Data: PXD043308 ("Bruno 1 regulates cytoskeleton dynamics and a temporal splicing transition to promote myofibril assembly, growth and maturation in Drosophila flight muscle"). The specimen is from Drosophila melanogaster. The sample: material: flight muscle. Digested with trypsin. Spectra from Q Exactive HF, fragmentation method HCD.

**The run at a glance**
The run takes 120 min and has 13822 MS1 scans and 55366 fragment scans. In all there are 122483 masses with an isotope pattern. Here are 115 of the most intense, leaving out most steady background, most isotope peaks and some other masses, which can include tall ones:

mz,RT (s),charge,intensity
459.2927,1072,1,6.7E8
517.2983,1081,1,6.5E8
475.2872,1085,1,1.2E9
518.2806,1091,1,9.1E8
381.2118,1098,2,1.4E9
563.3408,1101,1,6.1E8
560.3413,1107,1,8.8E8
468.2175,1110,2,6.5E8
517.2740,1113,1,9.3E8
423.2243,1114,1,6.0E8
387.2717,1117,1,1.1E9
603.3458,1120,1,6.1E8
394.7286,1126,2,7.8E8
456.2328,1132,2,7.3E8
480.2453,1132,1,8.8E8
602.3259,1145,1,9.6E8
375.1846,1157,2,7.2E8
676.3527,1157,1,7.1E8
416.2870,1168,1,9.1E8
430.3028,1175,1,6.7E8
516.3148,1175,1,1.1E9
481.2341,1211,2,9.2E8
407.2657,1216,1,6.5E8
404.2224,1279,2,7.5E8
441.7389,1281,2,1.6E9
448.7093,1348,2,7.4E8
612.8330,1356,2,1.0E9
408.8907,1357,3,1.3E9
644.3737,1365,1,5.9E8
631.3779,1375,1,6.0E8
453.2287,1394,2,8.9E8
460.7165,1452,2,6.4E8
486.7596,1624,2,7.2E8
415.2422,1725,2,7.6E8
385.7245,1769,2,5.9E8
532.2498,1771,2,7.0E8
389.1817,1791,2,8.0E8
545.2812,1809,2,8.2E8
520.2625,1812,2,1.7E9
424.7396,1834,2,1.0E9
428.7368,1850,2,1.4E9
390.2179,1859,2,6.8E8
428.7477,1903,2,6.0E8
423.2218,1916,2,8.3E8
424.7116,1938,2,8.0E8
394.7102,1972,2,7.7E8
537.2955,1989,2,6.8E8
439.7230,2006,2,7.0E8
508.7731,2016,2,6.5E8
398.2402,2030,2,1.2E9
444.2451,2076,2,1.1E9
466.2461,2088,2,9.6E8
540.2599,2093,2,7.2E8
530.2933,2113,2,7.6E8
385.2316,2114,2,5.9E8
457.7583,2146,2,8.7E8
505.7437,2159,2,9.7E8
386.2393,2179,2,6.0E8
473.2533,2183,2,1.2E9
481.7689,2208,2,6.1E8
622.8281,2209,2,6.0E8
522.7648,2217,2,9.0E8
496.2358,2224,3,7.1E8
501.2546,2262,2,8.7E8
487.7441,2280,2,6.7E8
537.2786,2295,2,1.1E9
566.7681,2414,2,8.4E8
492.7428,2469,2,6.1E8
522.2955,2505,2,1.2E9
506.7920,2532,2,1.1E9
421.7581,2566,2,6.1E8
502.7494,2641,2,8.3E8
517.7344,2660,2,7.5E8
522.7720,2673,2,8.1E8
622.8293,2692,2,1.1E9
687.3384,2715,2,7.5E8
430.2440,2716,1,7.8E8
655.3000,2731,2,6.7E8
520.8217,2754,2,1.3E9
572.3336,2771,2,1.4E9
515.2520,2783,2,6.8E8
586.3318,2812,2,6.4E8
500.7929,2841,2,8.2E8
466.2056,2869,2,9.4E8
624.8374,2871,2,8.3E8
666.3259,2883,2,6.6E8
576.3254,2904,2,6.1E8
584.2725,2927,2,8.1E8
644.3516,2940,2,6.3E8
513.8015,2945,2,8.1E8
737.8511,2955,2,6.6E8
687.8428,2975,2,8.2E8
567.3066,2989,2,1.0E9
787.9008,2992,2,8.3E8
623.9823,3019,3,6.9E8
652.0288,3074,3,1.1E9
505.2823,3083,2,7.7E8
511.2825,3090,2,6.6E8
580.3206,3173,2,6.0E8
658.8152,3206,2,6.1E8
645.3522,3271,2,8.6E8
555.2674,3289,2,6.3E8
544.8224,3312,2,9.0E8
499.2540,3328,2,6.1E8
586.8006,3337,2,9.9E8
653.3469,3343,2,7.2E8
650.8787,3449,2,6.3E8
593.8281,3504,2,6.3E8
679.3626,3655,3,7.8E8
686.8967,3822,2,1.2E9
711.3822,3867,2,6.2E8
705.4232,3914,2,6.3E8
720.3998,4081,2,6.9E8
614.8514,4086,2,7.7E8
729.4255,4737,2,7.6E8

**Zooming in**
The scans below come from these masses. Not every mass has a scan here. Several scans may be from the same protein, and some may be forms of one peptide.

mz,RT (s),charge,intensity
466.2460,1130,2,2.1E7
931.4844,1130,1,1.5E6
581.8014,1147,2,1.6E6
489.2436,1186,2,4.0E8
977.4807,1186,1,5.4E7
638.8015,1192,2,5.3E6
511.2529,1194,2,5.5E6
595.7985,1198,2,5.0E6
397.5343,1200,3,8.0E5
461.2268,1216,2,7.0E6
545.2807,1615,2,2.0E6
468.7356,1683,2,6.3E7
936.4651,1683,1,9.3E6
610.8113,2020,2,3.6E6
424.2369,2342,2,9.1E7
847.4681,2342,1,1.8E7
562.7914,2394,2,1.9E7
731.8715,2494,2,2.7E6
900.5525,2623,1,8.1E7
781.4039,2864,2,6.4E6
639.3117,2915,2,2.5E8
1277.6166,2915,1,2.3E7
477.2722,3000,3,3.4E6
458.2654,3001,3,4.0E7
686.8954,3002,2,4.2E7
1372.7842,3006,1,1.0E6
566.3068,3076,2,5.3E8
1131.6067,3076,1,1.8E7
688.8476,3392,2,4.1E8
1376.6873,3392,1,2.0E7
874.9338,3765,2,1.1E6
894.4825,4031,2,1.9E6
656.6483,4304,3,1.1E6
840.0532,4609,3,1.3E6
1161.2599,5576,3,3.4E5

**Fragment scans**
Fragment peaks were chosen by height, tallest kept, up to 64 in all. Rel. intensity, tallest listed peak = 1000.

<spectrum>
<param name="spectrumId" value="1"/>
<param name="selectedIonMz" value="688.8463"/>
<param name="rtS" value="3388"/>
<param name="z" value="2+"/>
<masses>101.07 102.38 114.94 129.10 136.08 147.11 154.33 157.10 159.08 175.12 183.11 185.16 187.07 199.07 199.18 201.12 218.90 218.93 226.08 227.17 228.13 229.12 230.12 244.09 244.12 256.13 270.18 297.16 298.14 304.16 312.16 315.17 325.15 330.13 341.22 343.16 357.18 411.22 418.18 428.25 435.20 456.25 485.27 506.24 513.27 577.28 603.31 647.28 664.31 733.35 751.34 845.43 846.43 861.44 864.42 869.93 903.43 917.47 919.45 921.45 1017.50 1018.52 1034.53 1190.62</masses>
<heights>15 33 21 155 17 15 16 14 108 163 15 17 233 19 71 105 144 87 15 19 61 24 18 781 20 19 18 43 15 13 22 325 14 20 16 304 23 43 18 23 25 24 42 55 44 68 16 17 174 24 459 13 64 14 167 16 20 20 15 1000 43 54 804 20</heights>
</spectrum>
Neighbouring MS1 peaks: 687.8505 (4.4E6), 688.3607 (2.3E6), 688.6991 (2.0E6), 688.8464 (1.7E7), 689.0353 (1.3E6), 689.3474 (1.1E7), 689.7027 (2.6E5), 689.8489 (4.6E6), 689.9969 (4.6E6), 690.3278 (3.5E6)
Proposed peptide: DAGVLGLSSAAMER 99%
Interpreted peaks:
175.12	y1
304.16	y2
435.20	y3
506.24	y4
577.28	y5
664.31	y6
751.34	y7
864.42	y8
921.45	y9
1034.53	y10
1190.62	y12
187.07	b2
244.09	b3
343.16	b4
456.25	b5
513.27	b6
418.18	y3-17
647.28	y6-17
903.43	y9-18
1017.50	y10-17
226.08	b3-18
325.15	b4-18
159.08	a2
315.17	a4
428.25	a5
485.27	a6
129.10	internal GV-28
157.10	internal GV
183.11	internal LS-18
201.12	internal LS
228.13	internal AGV
230.12	internal SAA
270.18	internal GVL
341.22	internal AGVL

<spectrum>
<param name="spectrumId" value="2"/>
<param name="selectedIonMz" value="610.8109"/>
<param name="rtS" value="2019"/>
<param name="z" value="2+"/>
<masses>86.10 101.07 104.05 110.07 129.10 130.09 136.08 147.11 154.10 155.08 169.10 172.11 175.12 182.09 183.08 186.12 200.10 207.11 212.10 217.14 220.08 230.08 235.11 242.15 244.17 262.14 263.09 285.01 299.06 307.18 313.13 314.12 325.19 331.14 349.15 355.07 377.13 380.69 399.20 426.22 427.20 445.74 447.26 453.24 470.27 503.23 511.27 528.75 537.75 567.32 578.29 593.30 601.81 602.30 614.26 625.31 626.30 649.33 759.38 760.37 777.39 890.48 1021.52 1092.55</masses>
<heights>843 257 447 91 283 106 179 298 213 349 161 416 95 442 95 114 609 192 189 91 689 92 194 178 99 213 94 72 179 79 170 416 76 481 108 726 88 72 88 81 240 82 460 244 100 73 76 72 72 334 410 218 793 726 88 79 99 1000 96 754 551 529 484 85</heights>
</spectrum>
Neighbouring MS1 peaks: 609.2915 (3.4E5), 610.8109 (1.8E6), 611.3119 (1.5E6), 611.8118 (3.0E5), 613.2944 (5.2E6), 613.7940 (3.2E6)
Proposed peptide: QAMLQAMK[Carbamidomethyl]DK 75%; or none of these 25%
Interpreted peaks:
147.11	y1
262.14	y2
447.26	y3
578.29	y4
649.33	y5
777.39	y6
890.48	y7
445.74	y7(2+)
1021.52	y8
511.27	y8(2+)
1092.55	y9
200.10	b2
331.14	b3
537.75	b9(2+)
129.10	y1-18
130.09	y1-17
759.38	y6-18
760.37	y6-17
380.69	y6-17(2+)
182.09	b2-18
183.08	b2-17
313.13	b3-18
314.12	b3-17
426.22	b4-18
427.20	b4-17
625.31	b6-18
626.30	b6-17
528.75	b9-18(2+)
101.07	a1
172.11	a2
601.81	parent-18(2+)
602.30	parent-17(2+)
242.15	internal LQ
503.23	internal AMK[Carbamidomethyl]D
86.10	imm. L/I
104.05	imm. M

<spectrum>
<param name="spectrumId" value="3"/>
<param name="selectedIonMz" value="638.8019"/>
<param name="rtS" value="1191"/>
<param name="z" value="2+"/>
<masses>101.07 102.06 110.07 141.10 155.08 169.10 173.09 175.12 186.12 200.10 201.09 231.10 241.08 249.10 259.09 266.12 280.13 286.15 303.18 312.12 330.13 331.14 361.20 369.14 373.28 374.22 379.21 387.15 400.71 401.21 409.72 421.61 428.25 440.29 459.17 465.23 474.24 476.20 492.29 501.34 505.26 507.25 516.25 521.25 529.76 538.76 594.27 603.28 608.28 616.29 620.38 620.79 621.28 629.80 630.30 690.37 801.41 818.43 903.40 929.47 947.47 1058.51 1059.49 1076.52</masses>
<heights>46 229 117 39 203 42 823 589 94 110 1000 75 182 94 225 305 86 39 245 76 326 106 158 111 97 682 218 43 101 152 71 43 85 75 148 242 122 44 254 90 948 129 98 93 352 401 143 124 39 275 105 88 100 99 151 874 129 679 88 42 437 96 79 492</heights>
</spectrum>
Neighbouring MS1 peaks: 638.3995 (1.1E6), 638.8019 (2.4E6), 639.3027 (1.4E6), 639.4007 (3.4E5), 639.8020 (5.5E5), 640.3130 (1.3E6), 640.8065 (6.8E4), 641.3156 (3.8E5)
Proposed peptide: AEEEQK[Carbamidomethyl]MAQR 75%; or none of these 25%
Interpreted peaks:
175.12	y1
303.18	y2
374.22	y3
505.26	y4
690.37	y5
818.43	y6
409.72	y6(2+)
947.47	y7
474.24	y7(2+)
1076.52	y8
538.76	y8(2+)
603.28	y9(2+)
201.09	b2
330.13	b3
459.17	b4
903.40	b7
286.15	y2-17
801.41	y6-17
401.21	y6-17(2+)
465.23	y7-18(2+)
1058.51	y8-18
1059.49	y8-17
529.76	y8-18(2+)
594.27	y9-18(2+)
312.12	b3-18
173.09	a2
629.80	parent-18(2+)
200.10	internal AQ
231.10	internal EE-28
241.08	internal EE-18
259.09	internal EE
369.14	internal EEQ-18
387.15	internal EEQ
101.07	imm. Q
102.06	imm. E
630.30	parent-18(2+) iso1

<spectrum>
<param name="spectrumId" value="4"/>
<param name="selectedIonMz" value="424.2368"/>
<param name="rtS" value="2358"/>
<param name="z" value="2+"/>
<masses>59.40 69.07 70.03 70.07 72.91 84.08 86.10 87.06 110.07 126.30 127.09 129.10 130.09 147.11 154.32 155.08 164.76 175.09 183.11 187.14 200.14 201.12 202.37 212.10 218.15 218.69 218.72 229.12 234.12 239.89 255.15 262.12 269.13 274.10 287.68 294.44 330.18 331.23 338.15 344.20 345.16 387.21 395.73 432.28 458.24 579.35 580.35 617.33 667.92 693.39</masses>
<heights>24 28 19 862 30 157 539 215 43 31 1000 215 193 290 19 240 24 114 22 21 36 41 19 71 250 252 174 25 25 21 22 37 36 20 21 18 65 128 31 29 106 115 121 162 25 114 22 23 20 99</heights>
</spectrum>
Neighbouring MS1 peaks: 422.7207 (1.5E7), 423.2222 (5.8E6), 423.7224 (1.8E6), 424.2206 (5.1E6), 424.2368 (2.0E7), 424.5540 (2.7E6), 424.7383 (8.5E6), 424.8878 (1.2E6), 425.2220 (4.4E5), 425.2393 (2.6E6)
Proposed peptide: GPNFTIAK 99%
Interpreted peaks:
147.11	y1
218.15	y2
331.23	y3
432.28	y4
579.35	y5
693.39	y6
395.73	y7(2+)
155.08	b2
269.13	b3
129.10	y1-18
130.09	y1-17
200.14	y2-18
201.12	y2-17
387.21	y7-17(2+)
127.09	a2
212.10	internal PN
234.12	internal NF-28
262.12	internal NF
70.07	imm. P
84.08	imm. K-17
86.10	imm. L/I
87.06	imm. N

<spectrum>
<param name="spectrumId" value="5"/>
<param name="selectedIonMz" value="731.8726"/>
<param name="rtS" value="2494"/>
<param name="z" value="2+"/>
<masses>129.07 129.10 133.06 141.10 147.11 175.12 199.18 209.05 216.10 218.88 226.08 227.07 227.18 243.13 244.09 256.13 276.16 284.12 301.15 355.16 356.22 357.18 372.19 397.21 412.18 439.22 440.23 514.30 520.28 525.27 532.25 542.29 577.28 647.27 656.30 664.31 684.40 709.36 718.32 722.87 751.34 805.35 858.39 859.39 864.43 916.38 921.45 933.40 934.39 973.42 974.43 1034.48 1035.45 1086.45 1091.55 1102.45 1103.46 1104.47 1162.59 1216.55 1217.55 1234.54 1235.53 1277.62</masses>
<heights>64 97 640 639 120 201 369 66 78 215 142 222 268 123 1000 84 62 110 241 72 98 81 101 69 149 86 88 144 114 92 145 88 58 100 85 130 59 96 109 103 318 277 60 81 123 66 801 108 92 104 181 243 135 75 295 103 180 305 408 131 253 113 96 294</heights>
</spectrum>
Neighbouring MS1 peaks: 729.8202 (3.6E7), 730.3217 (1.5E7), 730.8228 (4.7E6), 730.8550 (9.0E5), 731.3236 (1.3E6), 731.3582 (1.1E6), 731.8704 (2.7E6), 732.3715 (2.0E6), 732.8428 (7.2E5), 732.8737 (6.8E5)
Proposed peptide: K[Carbamidomethyl]DAGLGLSSAAMER 55%; or [Carbamidomethyl]-KDAGLGLSSAAMER 35%
Interpreted peaks under the best match:
175.12	y1
577.28	y5
664.31	y6
751.34	y7
864.43	y8
921.45	y9
1091.55	y11
1162.59	y12
1277.62	y13
301.15	b2
372.19	b3
542.29	b5
284.12	b2-17
355.16	b3-17
412.18	b4-17
514.30	a5
722.87	parent-18(2+)
244.09	internal DAG
357.18	internal DAGL

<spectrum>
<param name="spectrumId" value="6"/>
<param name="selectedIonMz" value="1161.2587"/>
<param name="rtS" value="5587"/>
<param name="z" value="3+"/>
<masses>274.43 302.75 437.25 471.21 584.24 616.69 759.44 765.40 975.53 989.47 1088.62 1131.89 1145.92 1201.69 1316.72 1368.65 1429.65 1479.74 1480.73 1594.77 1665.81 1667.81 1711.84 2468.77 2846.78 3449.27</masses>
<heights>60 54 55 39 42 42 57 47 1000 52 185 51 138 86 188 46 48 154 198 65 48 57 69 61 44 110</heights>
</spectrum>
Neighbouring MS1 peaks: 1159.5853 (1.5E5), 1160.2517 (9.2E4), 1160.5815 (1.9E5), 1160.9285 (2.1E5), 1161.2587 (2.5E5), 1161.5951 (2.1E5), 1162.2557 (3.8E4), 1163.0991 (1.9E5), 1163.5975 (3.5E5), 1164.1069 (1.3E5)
Proposed peptide: GFDC[Carbamidomethyl]VSPLLHELTLQAM[Oxidation]AYDLLPIVNDVYR with an M+3 precursor 85%; or none of these 15%
Interpreted peaks:
437.25	y3
765.40	y6
975.53	y8
1088.62	y9
1201.69	y10
1316.72	y11
989.47	b9
1368.65	b12

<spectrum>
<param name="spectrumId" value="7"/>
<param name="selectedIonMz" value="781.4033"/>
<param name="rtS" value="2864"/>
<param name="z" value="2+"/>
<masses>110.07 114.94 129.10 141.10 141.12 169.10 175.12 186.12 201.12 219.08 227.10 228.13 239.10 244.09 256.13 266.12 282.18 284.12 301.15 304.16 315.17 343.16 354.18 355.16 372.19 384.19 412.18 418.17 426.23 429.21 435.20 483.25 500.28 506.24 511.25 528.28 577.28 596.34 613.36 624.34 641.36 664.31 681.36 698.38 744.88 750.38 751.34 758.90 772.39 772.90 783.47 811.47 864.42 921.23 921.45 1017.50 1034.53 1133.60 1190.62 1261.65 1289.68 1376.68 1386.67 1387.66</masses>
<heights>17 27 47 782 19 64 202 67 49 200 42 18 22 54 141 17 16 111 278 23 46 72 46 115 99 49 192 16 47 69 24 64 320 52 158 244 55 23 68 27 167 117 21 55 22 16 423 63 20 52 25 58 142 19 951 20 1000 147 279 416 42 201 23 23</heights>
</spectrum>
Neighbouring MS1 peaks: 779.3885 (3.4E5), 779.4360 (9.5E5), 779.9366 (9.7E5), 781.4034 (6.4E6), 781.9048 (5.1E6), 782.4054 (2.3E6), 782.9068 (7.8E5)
Compared with scan 1, this peptide measures about 185.11 Da heavier. The peaks in common include that scan's y4, y5, y6, y7, y8, y9, y10 and y12. Moved by the same mass: scan 1's b2 to 372.19 (b3 here), b3 to 429.21 (b4 here), b4 to 528.28 (b5 here), b5 to 641.36 (b6 here), b6 to 698.38 (b7 here).
Proposed peptide: [Carbamidomethyl]-KDAGVLGLSSAAMER 75%; or K[Carbamidomethyl]DAGVLGLSSAAMER 15%
Interpreted peaks under the best match:
175.12	y1
304.16	y2
435.20	y3
506.24	y4
577.28	y5
664.31	y6
751.34	y7
864.42	y8
921.45	y9
1034.53	y10
1133.60	y11
1190.62	y12
1261.65	y13
1376.68	y14
186.12	b1
301.15	b2
372.19	b3
429.21	b4
528.28	b5
641.36	b6
698.38	b7
811.47	b8
418.17	y3-17
1017.50	y10-17
284.12	b2-17
354.18	b3-18
355.16	b3-17
412.18	b4-17
511.25	b5-17
624.34	b6-17
681.36	b7-17
500.28	a5
613.36	a6
772.39	parent-18(2+)
201.12	internal LS
228.13	internal AGV
244.09	internal DAG
343.16	internal DAGV

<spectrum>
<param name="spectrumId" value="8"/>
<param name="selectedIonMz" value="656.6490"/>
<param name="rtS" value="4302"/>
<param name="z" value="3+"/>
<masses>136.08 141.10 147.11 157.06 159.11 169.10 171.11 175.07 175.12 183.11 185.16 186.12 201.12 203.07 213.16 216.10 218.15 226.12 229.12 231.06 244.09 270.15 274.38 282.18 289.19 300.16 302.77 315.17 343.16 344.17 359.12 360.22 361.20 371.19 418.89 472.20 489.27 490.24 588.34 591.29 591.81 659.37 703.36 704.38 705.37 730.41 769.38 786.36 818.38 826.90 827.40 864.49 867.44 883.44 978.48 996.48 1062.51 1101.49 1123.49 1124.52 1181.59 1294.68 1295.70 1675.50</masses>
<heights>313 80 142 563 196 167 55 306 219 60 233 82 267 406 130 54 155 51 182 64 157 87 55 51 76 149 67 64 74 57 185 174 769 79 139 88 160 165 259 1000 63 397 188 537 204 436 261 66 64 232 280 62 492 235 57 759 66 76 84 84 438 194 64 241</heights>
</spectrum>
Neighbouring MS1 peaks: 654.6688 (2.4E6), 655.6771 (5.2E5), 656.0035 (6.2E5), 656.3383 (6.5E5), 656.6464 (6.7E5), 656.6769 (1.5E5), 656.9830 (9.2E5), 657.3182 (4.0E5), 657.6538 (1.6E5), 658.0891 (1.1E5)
Proposed peptide: SDLDDQLK[Carbamidomethyl]EYITEWR 90%
Interpreted peaks:
175.12	y1
361.20	y2
490.24	y3
591.29	y4
704.38	y5
867.44	y6
996.48	y7
1181.59	y8
1294.68	y9
769.38	y11(2+)
826.90	y12(2+)
883.44	y13(2+)
203.07	b2
1101.49	b9
344.17	y2-17
978.48	y7-18
703.36	y10-17(2+)
818.38	y12-17(2+)
175.07	a2
201.12	internal DL-28
216.10	internal DQ-28
229.12	internal DL
231.06	internal DD
244.09	internal DQ
315.17	internal K[Carbamidomethyl]E
359.12	internal DDQ
472.20	internal LDDQ
136.08	imm. Y

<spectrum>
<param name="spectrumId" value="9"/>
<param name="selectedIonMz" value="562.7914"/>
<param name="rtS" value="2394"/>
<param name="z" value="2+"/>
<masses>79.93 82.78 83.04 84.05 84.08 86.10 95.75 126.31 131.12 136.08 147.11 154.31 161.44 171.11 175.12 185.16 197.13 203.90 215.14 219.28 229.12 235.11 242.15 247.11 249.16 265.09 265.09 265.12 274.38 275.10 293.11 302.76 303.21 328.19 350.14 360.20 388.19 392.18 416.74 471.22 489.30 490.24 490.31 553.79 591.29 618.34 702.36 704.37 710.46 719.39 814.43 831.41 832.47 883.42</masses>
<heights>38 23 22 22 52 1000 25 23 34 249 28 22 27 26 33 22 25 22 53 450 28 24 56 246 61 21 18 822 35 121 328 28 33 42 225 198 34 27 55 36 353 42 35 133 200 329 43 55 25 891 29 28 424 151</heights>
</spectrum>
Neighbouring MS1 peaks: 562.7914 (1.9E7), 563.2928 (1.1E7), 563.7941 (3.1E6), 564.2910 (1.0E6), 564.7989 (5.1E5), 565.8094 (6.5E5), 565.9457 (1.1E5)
Proposed peptide: EYITEWRK 99%
Interpreted peaks:
147.11	y1
303.21	y2
489.30	y3
618.34	y4
719.39	y5
360.20	y5(2+)
832.47	y6
416.74	y6(2+)
293.11	b2
702.36	y5-17
275.10	b2-18
388.19	b3-18
265.12	a2
553.79	parent-18(2+)
197.13	internal IT-18
215.14	internal IT
84.05	imm. E-18
84.08	imm. K-17
86.10	imm. L/I
136.08	imm. Y

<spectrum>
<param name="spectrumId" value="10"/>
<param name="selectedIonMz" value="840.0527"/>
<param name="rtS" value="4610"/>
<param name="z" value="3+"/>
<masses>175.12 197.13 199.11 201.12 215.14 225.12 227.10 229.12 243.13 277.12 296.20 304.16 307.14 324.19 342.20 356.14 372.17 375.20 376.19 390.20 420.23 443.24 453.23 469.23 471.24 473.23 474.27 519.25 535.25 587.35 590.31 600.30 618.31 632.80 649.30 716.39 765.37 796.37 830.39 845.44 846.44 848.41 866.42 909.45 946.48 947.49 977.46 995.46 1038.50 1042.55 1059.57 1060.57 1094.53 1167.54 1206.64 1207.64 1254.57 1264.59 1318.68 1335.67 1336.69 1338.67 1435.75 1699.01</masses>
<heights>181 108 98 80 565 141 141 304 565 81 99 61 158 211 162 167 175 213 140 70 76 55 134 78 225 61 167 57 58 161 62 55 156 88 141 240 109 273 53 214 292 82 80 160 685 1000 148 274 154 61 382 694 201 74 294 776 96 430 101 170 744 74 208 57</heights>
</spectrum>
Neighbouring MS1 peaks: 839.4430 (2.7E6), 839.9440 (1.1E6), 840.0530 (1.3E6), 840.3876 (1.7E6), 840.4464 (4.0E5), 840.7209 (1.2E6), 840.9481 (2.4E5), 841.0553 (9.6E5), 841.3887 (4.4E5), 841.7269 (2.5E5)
Proposed peptide: YAHVFFTEVC[Carbamidomethyl]PEELFNDLC[Carbamidomethyl]K 99%
Interpreted peaks:
307.14	y2
420.23	y3
535.25	y4
649.30	y5
796.37	y6
909.45	y7
1038.50	y8
1167.54	y9
1264.59	y10
632.80	y10(2+)
372.17	b3
471.24	b4
618.31	b5
765.37	b6
866.42	b7
995.46	b8
1094.53	b9
1254.57	b10
600.30	b5-18
848.41	b7-18
977.46	b8-18
590.31	a5
356.14	internal PEE
390.20	internal ELF
469.23	internal PEEL
519.25	internal EELF
Probable co-eluting peptide: ELVEFLTEEIVAER/2 at m/z 838.94, with y1 175.12, b2 243.13, y2 304.16, b3 342.20, y3 375.20, y4 474.27, y5 587.35, y6 716.39, y7 845.44, y8 946.48, y9 1059.57, y10 1206.64, y11 1335.67

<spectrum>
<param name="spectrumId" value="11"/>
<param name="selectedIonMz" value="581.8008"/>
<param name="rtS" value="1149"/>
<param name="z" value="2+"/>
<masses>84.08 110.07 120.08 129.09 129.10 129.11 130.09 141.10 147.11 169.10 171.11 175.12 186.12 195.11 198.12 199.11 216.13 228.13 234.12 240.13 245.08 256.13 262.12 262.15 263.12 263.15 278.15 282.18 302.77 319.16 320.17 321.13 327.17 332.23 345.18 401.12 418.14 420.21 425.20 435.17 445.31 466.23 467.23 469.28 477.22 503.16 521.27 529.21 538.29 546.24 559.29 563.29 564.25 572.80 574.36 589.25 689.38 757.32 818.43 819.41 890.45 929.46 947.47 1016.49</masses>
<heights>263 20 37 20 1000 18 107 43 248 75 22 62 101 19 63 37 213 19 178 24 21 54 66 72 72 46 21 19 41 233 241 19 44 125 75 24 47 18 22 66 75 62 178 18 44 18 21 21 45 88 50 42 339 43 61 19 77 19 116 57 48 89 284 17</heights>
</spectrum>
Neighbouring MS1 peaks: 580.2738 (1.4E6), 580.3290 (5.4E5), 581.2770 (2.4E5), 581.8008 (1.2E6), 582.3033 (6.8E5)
Proposed peptide: SKEEDELK[Carbamidomethyl]K 90%
Interpreted peaks:
147.11	y1
332.23	y2
445.31	y3
574.36	y4
689.38	y5
818.43	y6
947.47	y7
538.29	y8(2+)
216.13	b2
345.18	b3
589.25	b5
1016.49	b8
129.10	y1-18
130.09	y1-17
929.46	y7-18
198.12	b2-18
199.11	b2-17
327.17	b3-18
572.80	parent-18(2+)
84.08	imm. K-17

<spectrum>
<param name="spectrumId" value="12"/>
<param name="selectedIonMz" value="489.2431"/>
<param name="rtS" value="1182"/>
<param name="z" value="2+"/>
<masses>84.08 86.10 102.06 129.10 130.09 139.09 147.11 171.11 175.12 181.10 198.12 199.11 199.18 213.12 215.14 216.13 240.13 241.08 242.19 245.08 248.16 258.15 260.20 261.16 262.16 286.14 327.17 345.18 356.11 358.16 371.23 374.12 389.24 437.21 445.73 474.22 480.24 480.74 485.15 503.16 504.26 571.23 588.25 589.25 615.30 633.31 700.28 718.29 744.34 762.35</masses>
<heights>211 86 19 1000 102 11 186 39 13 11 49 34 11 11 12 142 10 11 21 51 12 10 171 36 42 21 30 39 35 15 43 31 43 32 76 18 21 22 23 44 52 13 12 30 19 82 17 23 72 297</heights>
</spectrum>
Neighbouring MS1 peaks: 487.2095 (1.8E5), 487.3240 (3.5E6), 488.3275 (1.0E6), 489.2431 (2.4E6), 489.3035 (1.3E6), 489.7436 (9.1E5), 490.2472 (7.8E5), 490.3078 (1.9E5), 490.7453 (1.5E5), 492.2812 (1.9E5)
Compared with scan 11, the neutral mass is about 185.12 Da lighter. Recurring here: that scan's b2, b3, b5 and y1. Shifted by that mass: scan 11's y3 to 260.20 (y2 here), y4 to 389.24 (y3 here), y5 to 504.26 (y4 here), y6 to 633.31 (y5 here), y7 to 762.35 (y6 here).
Proposed peptide: SKEEDELK 99%
Interpreted peaks:
147.11	y1
260.20	y2
389.24	y3
504.26	y4
633.31	y5
762.35	y6
445.73	y7(2+)
216.13	b2
345.18	b3
474.22	b4
589.25	b5
718.29	b6
129.10	y1-18
130.09	y1-17
242.19	y2-18
371.23	y3-18
615.30	y5-18
744.34	y6-18
437.21	y7-17(2+)
198.12	b2-18
199.11	b2-17
327.17	b3-18
571.23	b5-18
700.28	b6-18
480.24	parent-18(2+)
240.13	internal KE-18
245.08	internal ED
258.15	internal KE
356.11	internal EED-18
358.16	internal DEL
374.12	internal EED
503.16	internal EEDE
84.08	imm. K-17
86.10	imm. L/I
102.06	imm. E
480.74	parent-18(2+) iso1

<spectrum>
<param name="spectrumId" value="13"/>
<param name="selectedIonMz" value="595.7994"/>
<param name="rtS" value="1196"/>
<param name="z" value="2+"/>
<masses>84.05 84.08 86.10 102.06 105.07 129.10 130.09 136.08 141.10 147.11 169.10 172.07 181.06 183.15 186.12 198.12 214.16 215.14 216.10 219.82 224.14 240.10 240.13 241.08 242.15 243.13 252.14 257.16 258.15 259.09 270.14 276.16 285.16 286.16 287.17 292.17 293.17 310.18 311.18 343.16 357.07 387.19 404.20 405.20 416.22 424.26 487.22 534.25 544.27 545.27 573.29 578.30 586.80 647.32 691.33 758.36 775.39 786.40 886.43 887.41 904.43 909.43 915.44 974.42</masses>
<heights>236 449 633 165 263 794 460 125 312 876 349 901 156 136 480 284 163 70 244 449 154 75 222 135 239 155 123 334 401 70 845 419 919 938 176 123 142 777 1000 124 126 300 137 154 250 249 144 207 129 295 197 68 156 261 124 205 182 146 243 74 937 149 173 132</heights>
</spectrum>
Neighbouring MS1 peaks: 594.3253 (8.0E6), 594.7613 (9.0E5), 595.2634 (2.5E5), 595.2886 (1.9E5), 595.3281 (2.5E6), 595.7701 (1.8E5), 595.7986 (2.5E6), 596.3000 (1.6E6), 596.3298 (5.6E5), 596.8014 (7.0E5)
Proposed peptide: TK[Carbamidomethyl]EQLEEEK 90%
Interpreted peaks:
147.11	y1
276.16	y2
405.20	y3
534.25	y4
647.32	y5
775.39	y6
904.43	y7
545.27	y8(2+)
287.17	b2
416.22	b3
544.27	b4
786.40	b6
915.44	b7
129.10	y1-18
130.09	y1-17
258.15	y2-18
387.19	y3-18
758.36	y6-17
886.43	y7-18
887.41	y7-17
270.14	b2-17
586.80	parent-18(2+)
84.05	imm. E-18
84.08	imm. K-17
86.10	imm. L/I
102.06	imm. E

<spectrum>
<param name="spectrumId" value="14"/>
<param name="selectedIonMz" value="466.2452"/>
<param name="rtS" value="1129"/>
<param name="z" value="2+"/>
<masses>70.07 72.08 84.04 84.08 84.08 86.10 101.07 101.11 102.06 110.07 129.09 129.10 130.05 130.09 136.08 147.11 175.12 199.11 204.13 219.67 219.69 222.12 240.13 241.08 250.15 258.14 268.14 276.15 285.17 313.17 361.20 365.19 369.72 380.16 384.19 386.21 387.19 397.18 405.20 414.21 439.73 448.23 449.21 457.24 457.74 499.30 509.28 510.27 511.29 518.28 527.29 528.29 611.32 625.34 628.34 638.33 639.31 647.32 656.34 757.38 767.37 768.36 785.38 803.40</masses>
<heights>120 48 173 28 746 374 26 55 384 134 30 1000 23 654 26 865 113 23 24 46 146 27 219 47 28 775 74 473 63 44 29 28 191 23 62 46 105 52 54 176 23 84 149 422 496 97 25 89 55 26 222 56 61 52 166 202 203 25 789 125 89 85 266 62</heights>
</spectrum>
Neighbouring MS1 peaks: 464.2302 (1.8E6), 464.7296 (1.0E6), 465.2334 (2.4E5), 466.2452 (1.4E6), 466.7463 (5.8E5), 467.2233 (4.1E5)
Proposed peptide: QREIEEK 99%
Interpreted peaks:
147.11	y1
276.15	y2
405.20	y3
518.28	y4
647.32	y5
285.17	b2
414.21	b3
527.29	b4
656.34	b5
785.38	b6
129.10	y1-18
130.09	y1-17
258.14	y2-18
387.19	y3-18
268.14	b2-17
397.18	b3-17
510.27	b4-17
638.33	b5-18
639.31	b5-17
767.37	b6-18
768.36	b6-17
384.19	b6-18(2+)
101.07	a1
386.21	a3
499.30	a4
628.34	a5
757.38	a6
457.24	parent-18(2+)
457.74	parent-17(2+)
84.04	imm. E-18
84.08	imm. K-17
86.10	imm. L/I
101.11	imm. K
102.06	imm. E

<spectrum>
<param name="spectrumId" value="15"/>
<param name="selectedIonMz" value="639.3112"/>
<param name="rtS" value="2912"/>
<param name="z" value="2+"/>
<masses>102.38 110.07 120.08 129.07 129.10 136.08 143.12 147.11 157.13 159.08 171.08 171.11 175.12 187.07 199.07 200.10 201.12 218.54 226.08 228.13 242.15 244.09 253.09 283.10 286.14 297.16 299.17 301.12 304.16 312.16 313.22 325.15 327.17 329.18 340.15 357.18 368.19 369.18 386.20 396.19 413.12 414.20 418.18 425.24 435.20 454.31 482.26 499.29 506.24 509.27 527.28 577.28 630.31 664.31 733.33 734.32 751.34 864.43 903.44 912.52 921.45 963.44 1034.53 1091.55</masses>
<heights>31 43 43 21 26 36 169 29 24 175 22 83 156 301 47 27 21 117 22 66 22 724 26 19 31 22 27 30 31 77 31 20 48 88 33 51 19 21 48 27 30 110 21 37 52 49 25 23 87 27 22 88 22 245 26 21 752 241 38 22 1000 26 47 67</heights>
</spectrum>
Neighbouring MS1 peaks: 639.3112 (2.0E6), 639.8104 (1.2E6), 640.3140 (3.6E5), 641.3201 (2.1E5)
Proposed peptide: DAGLGLSSAAMER 99%
Interpreted peaks:
175.12	y1
304.16	y2
435.20	y3
506.24	y4
577.28	y5
664.31	y6
751.34	y7
864.43	y8
921.45	y9
1034.53	y10
1091.55	y11
187.07	b2
244.09	b3
357.18	b4
414.20	b5
527.28	b6
418.18	y3-17
733.33	y7-18
734.32	y7-17
903.44	y9-18
226.08	b3-18
396.19	b5-18
509.27	b6-18
159.08	a2
329.18	a4
386.20	a5
499.29	a6
630.31	parent-18(2+)
129.07	internal AG
143.12	internal GL-28
171.11	internal GL
201.12	internal LS
228.13	internal GLG
242.15	internal AGL
299.17	internal AGLG

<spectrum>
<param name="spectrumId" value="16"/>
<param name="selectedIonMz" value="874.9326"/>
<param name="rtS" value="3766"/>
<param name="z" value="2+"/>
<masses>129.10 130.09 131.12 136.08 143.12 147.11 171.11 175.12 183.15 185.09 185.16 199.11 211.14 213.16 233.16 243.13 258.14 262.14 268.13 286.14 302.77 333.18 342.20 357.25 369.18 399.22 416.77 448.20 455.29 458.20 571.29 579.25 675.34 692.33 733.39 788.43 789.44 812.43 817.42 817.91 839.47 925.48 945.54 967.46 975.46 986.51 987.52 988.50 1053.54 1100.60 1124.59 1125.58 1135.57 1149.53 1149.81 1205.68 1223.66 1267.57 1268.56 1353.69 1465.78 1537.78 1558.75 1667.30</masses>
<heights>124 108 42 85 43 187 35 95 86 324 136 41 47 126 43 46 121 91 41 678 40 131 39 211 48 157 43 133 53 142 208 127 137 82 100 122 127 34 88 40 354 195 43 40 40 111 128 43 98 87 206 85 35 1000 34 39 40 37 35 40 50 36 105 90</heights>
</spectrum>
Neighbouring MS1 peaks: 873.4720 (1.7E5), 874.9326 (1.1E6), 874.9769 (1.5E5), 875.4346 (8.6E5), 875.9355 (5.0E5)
Proposed peptide: no confident match

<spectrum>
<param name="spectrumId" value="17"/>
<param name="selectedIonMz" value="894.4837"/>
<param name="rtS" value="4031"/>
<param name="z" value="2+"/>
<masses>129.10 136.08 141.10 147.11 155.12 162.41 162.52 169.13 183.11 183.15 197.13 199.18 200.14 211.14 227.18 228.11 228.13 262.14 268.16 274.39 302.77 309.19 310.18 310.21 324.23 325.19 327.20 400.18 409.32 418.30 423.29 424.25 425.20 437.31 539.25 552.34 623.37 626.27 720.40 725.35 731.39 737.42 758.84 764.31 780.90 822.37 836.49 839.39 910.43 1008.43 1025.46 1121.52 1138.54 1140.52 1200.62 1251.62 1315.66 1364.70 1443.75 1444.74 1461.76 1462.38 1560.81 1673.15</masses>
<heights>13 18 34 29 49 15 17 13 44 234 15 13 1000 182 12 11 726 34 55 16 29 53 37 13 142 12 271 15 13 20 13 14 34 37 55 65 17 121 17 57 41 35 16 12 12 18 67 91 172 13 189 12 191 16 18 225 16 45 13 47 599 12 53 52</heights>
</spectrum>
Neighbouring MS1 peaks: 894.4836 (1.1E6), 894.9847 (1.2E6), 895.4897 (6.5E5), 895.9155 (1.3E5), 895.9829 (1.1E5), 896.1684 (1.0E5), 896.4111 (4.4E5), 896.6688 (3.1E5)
Proposed peptide: NIVPILLDANVSNYDK 99%
Interpreted peaks:
147.11	y1
262.14	y2
425.20	y3
539.25	y4
626.27	y5
725.35	y6
839.39	y7
910.43	y8
1025.46	y9
1138.54	y10
1251.62	y11
1364.70	y12
1461.76	y13
731.39	y13(2+)
1560.81	y14
228.13	b2
327.20	b3
424.25	b4
129.10	y1-18
822.37	y7-17
1008.43	y9-17
1121.52	y10-17
1443.75	y13-18
1444.74	y13-17
309.19	b3-18
310.18	b3-17
200.14	a2
169.13	internal VP-28
183.15	internal PI-28
197.13	internal VP
199.18	internal IL-28
211.14	internal PI
227.18	internal IL
310.21	internal IVP
324.23	internal PIL
400.18	internal DANV
423.29	internal IVPI
437.31	internal PILL
552.34	internal PILLD
623.37	internal PILLDA
136.08	imm. Y

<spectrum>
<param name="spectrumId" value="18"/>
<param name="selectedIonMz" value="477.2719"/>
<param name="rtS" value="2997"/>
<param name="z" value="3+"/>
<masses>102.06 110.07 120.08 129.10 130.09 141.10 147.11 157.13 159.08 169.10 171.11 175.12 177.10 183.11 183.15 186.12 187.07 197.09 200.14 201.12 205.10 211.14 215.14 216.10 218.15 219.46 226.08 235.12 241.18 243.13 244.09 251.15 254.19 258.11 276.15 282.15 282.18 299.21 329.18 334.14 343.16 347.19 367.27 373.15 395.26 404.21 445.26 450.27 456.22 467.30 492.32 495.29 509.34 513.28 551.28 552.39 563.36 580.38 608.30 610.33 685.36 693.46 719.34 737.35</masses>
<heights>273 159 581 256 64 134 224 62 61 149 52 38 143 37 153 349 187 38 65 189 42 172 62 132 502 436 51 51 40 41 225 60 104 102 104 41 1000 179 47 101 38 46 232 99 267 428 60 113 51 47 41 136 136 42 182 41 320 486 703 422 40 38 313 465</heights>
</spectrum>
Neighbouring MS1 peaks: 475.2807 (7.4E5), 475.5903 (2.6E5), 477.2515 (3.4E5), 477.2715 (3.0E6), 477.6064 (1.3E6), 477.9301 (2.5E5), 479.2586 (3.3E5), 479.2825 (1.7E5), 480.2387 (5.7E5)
Proposed peptide: [Carbamidomethyl]-IKPLAIEGFGEAK 45%; or IK[Carbamidomethyl]PLAIEGFGEAK 40%
Interpreted peaks under the best match:
147.11	y1
218.15	y2
347.19	y3
404.21	y4
551.28	y5
276.15	y5(2+)
608.30	y6
737.35	y7
171.11	b1
299.21	b2
509.34	b4
580.38	b5
129.10	y1-18
130.09	y1-17
200.14	y2-18
201.12	y2-17
329.18	y3-18
719.34	y7-18
282.18	b2-17
141.10	b2-18(2+)
492.32	b4-17
563.36	b5-17
159.08	internal EG-28
177.10	internal GF-28
183.15	internal PL-28
187.07	internal EG
205.10	internal GF
211.14	internal PL
215.14	internal IE-28
243.13	internal IE
258.11	internal GEA
334.14	internal EGF
395.26	internal PLAI
102.06	imm. E
120.08	imm. F

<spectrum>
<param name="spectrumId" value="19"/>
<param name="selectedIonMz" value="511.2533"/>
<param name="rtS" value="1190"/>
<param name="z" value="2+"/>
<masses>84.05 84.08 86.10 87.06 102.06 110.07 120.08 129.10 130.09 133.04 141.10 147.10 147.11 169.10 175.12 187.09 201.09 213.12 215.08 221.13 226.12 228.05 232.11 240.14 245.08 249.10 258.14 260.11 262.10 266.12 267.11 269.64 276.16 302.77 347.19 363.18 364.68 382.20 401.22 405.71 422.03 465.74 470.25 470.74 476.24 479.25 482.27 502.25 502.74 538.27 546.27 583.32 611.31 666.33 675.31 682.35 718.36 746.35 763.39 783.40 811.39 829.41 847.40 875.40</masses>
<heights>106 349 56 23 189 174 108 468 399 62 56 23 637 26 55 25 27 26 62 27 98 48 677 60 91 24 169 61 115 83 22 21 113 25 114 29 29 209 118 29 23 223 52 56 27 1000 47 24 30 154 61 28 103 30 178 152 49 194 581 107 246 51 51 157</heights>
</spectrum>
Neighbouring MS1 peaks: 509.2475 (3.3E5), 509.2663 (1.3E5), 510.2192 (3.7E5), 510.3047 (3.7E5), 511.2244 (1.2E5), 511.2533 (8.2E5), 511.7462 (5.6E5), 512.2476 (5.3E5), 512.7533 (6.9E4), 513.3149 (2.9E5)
Proposed peptide: M[Oxidation]RLEEAEK 99%
Interpreted peaks:
147.11	y1
276.16	y2
347.19	y3
476.24	y4
718.36	y6
546.27	b4
675.31	b5
746.35	b6
875.40	b7
129.10	y1-18
130.09	y1-17
258.14	y2-18
482.27	b4-64
611.31	b5-64
682.35	b6-64
364.68	b6-18(2+)
811.39	b7-64
847.40	a7
479.25	parent-64(2+)
502.25	parent-18(2+)
502.74	parent-17(2+)
84.05	imm. E-18
84.08	imm. K-17
86.10	imm. L/I
102.06	imm. E

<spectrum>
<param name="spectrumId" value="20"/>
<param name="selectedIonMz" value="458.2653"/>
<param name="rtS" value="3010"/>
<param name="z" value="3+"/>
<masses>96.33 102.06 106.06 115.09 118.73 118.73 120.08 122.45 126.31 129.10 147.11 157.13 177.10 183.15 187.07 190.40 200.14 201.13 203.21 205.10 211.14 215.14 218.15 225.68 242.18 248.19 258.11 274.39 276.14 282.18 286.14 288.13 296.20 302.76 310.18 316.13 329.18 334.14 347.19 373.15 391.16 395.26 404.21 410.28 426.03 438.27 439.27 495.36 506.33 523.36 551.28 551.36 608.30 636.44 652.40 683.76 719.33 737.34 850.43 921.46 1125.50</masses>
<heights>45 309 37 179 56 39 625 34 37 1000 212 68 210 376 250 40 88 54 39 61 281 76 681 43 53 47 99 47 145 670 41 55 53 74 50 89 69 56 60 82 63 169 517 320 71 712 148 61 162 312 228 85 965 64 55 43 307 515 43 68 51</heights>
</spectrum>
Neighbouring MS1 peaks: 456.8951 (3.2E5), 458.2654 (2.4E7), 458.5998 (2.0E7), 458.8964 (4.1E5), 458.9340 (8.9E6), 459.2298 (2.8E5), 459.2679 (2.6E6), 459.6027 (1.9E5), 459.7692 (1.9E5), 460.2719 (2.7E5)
Proposed peptide: IKPLAIEGFGEAK 99%
Interpreted peaks:
147.11	y1
218.15	y2
347.19	y3
404.21	y4
551.28	y5
276.14	y5(2+)
608.30	y6
737.34	y7
850.43	y8
921.46	y9
242.18	b2
523.36	b5
636.44	b6
129.10	y1-18
200.14	y2-18
201.13	y2-17
329.18	y3-18
719.33	y7-18
506.33	b5-17
495.36	a5
177.10	internal GF-28
183.15	internal PL-28
187.07	internal EG
205.10	internal GF
211.14	internal PL
258.11	internal GEA
282.18	internal PLA
316.13	internal EGF-18
334.14	internal EGF
391.16	internal EGFG
395.26	internal PLAI
410.28	internal KPLA
102.06	imm. E
120.08	imm. F

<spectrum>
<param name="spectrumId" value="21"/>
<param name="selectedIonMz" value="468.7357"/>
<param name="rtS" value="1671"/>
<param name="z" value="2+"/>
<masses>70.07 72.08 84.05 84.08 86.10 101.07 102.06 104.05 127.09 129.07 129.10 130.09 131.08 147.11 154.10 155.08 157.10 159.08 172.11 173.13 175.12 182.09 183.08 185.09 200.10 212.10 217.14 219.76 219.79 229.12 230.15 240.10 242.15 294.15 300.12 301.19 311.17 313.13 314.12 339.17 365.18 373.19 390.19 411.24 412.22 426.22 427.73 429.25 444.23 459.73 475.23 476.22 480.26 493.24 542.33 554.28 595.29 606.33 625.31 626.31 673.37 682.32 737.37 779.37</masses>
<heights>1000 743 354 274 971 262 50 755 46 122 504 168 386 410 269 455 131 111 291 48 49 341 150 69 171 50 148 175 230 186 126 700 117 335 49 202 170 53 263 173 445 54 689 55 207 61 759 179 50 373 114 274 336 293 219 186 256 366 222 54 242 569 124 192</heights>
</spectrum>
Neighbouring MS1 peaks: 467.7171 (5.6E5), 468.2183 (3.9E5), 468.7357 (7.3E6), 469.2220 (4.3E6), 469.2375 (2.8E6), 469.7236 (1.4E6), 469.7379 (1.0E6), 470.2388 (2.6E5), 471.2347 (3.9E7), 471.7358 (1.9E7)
Proposed peptide: QAMLQAM[Oxidation]K 99%
Interpreted peaks:
147.11	y1
294.15	y2
365.18	y3
493.24	y4
606.33	y5
737.37	y6
200.10	b2
444.23	b4
129.10	y1-18
130.09	y1-17
230.15	y2-64
301.19	y3-64
429.25	y4-64
475.23	y4-18
476.22	y4-17
542.33	y5-64
673.37	y6-64
182.09	b2-18
183.08	b2-17
313.13	b3-18
314.12	b3-17
426.22	b4-18
554.28	b5-18
625.31	b6-18
101.07	a1
172.11	a2
459.73	parent-18(2+)
373.19	internal MLQ
84.05	imm. Q-17
84.08	imm. K-17
86.10	imm. L/I
104.05	imm. M
Probable co-eluting peptide: SAPSDYAAR/2 at m/z 469.22, with b2 159.08, y1 175.12, y4 480.26, y5 595.29, y6 682.32, y7 779.37

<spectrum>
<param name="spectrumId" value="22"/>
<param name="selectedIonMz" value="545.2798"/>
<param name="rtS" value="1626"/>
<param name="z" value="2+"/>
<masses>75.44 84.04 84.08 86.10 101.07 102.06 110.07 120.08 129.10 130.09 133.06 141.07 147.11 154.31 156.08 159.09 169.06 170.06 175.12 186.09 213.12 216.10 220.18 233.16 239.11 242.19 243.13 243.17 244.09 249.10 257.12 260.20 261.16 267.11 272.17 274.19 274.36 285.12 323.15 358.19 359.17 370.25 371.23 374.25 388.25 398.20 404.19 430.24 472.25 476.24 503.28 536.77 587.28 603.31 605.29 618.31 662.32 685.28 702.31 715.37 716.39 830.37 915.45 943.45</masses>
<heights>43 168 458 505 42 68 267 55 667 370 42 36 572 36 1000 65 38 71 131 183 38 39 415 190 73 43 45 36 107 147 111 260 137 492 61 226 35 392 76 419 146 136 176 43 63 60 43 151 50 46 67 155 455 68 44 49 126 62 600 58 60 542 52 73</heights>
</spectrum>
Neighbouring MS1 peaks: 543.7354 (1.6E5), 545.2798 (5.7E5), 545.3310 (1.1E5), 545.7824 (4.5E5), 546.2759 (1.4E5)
Proposed peptide: RSDLDDQLK 99%
Interpreted peaks:
147.11	y1
260.20	y2
388.25	y3
503.28	y4
618.31	y5
359.17	b3
472.25	b4
587.28	b5
702.31	b6
830.37	b7
943.45	b8
129.10	y1-18
130.09	y1-17
242.19	y2-18
243.17	y2-17
370.25	y3-18
371.23	y3-17
915.45	y8-18
685.28	b6-17
536.77	parent-17(2+)
84.04	imm. Q-17
84.08	imm. K-17
86.10	imm. L/I
101.07	imm. Q

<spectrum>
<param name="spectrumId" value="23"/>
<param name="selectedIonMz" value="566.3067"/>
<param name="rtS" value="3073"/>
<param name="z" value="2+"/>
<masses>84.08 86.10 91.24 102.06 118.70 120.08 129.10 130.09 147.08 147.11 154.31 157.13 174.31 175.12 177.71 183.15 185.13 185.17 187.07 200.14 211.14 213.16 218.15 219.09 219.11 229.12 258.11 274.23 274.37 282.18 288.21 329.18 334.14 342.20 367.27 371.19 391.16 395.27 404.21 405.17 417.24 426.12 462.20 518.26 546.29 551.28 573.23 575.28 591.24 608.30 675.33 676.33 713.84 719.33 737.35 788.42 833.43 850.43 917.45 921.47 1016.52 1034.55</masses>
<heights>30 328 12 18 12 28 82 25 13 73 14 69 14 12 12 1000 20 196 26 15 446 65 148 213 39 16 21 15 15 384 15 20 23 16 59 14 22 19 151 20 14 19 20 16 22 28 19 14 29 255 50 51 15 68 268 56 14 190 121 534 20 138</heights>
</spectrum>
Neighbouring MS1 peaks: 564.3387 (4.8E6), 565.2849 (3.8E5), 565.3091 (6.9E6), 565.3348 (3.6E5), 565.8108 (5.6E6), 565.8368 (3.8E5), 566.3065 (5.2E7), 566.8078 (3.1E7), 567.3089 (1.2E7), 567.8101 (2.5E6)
Compared with scan 20, this peptide measures about 241.18 Da lighter. Shared peaks include that scan's y1, y2, y4, y5, y6, y7, y8 and y9. Moved by the same mass: scan 20's b5 to 282.18 (b3 here), b6 to 395.27 (b4 here).
Proposed peptide: PLAIEGFGEAK 99%
Interpreted peaks:
147.11	y1
218.15	y2
404.21	y4
551.28	y5
608.30	y6
737.35	y7
850.43	y8
921.47	y9
1034.55	y10
211.14	b2
282.18	b3
395.27	b4
129.10	y1-18
130.09	y1-17
200.14	y2-18
329.18	y3-18
719.33	y7-18
183.15	a2
367.27	a4
157.13	internal LA-28
185.13	internal LA
187.07	internal EG
258.11	internal GEA
334.14	internal EGF
371.19	internal AIEG
391.16	internal EGFG
84.08	imm. K-17
86.10	imm. L/I
102.06	imm. E
120.08	imm. F

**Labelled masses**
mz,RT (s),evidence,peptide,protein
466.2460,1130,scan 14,QREIEEK,up
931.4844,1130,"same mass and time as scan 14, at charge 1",QREIEEK,up
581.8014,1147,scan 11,SKEEDELK[Carbamidomethyl]K,up
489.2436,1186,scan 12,SKEEDELK,up
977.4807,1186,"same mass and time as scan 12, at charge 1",SKEEDELK,up
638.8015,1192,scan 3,AEEEQK[Carbamidomethyl]MAQR (uncertain),"up, if the peptide is right"
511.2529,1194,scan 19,M[Oxidation]RLEEAEK,up
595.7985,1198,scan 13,TK[Carbamidomethyl]EQLEEEK,up
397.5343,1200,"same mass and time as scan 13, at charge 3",TK[Carbamidomethyl]EQLEEEK,up
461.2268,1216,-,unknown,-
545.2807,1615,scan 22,RSDLDDQLK,up
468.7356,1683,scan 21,QAMLQAM[Oxidation]K,up
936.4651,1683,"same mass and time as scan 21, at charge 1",QAMLQAM[Oxidation]K,up
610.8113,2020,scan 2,QAMLQAMK[Carbamidomethyl]DK (uncertain),"up, if the peptide is right"
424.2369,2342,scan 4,GPNFTIAK,up
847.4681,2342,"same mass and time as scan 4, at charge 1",GPNFTIAK,up
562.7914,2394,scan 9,EYITEWRK,up
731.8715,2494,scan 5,K[Carbamidomethyl]DAGLGLSSAAMER (site uncertain),a variant or close relative of up
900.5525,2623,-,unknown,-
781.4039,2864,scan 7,[Carbamidomethyl]-KDAGVLGLSSAAMER (site uncertain),up
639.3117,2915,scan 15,DAGLGLSSAAMER,a variant or close relative of up
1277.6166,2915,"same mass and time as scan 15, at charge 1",DAGLGLSSAAMER,a variant or close relative of up
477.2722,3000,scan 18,[Carbamidomethyl]-IKPLAIEGFGEAK (site uncertain),up
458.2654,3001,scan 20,IKPLAIEGFGEAK,up
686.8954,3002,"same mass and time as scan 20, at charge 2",IKPLAIEGFGEAK,up
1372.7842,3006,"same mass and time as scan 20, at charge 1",IKPLAIEGFGEAK,up
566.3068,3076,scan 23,PLAIEGFGEAK,up
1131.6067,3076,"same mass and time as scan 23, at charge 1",PLAIEGFGEAK,up
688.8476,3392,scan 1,DAGVLGLSSAAMER,up
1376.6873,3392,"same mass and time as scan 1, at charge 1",DAGVLGLSSAAMER,up
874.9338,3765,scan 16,unknown,-
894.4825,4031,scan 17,NIVPILLDANVSNYDK,Rop
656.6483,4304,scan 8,SDLDDQLK[Carbamidomethyl]EYITEWR,up
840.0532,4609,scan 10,YAHVFFTEVC[Carbamidomethyl]PEELFNDLC[Carbamidomethyl]K,Rop
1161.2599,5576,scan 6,GFDC[Carbamidomethyl]VSPLLHELTLQAM[Oxidation]AYDLLPIVNDVYR with an M+3 precursor,Rop

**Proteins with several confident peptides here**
- Scans 1, 4, 5, 7, 8, 9, 11, 12, 13, 14, 15, 18, 19, 20, 21, 22 and 23: 16 peptides of Troponin T, skeletal muscle (up, P19351) or of its close relatives. Scans 2 and 3 may belong here too.
- Scans 6, 10 and 17: 3 peptides of Protein ROP (Rop, Q07327). These scans cover residues 112-131, 247-276 and 398-413 of its 597 residues.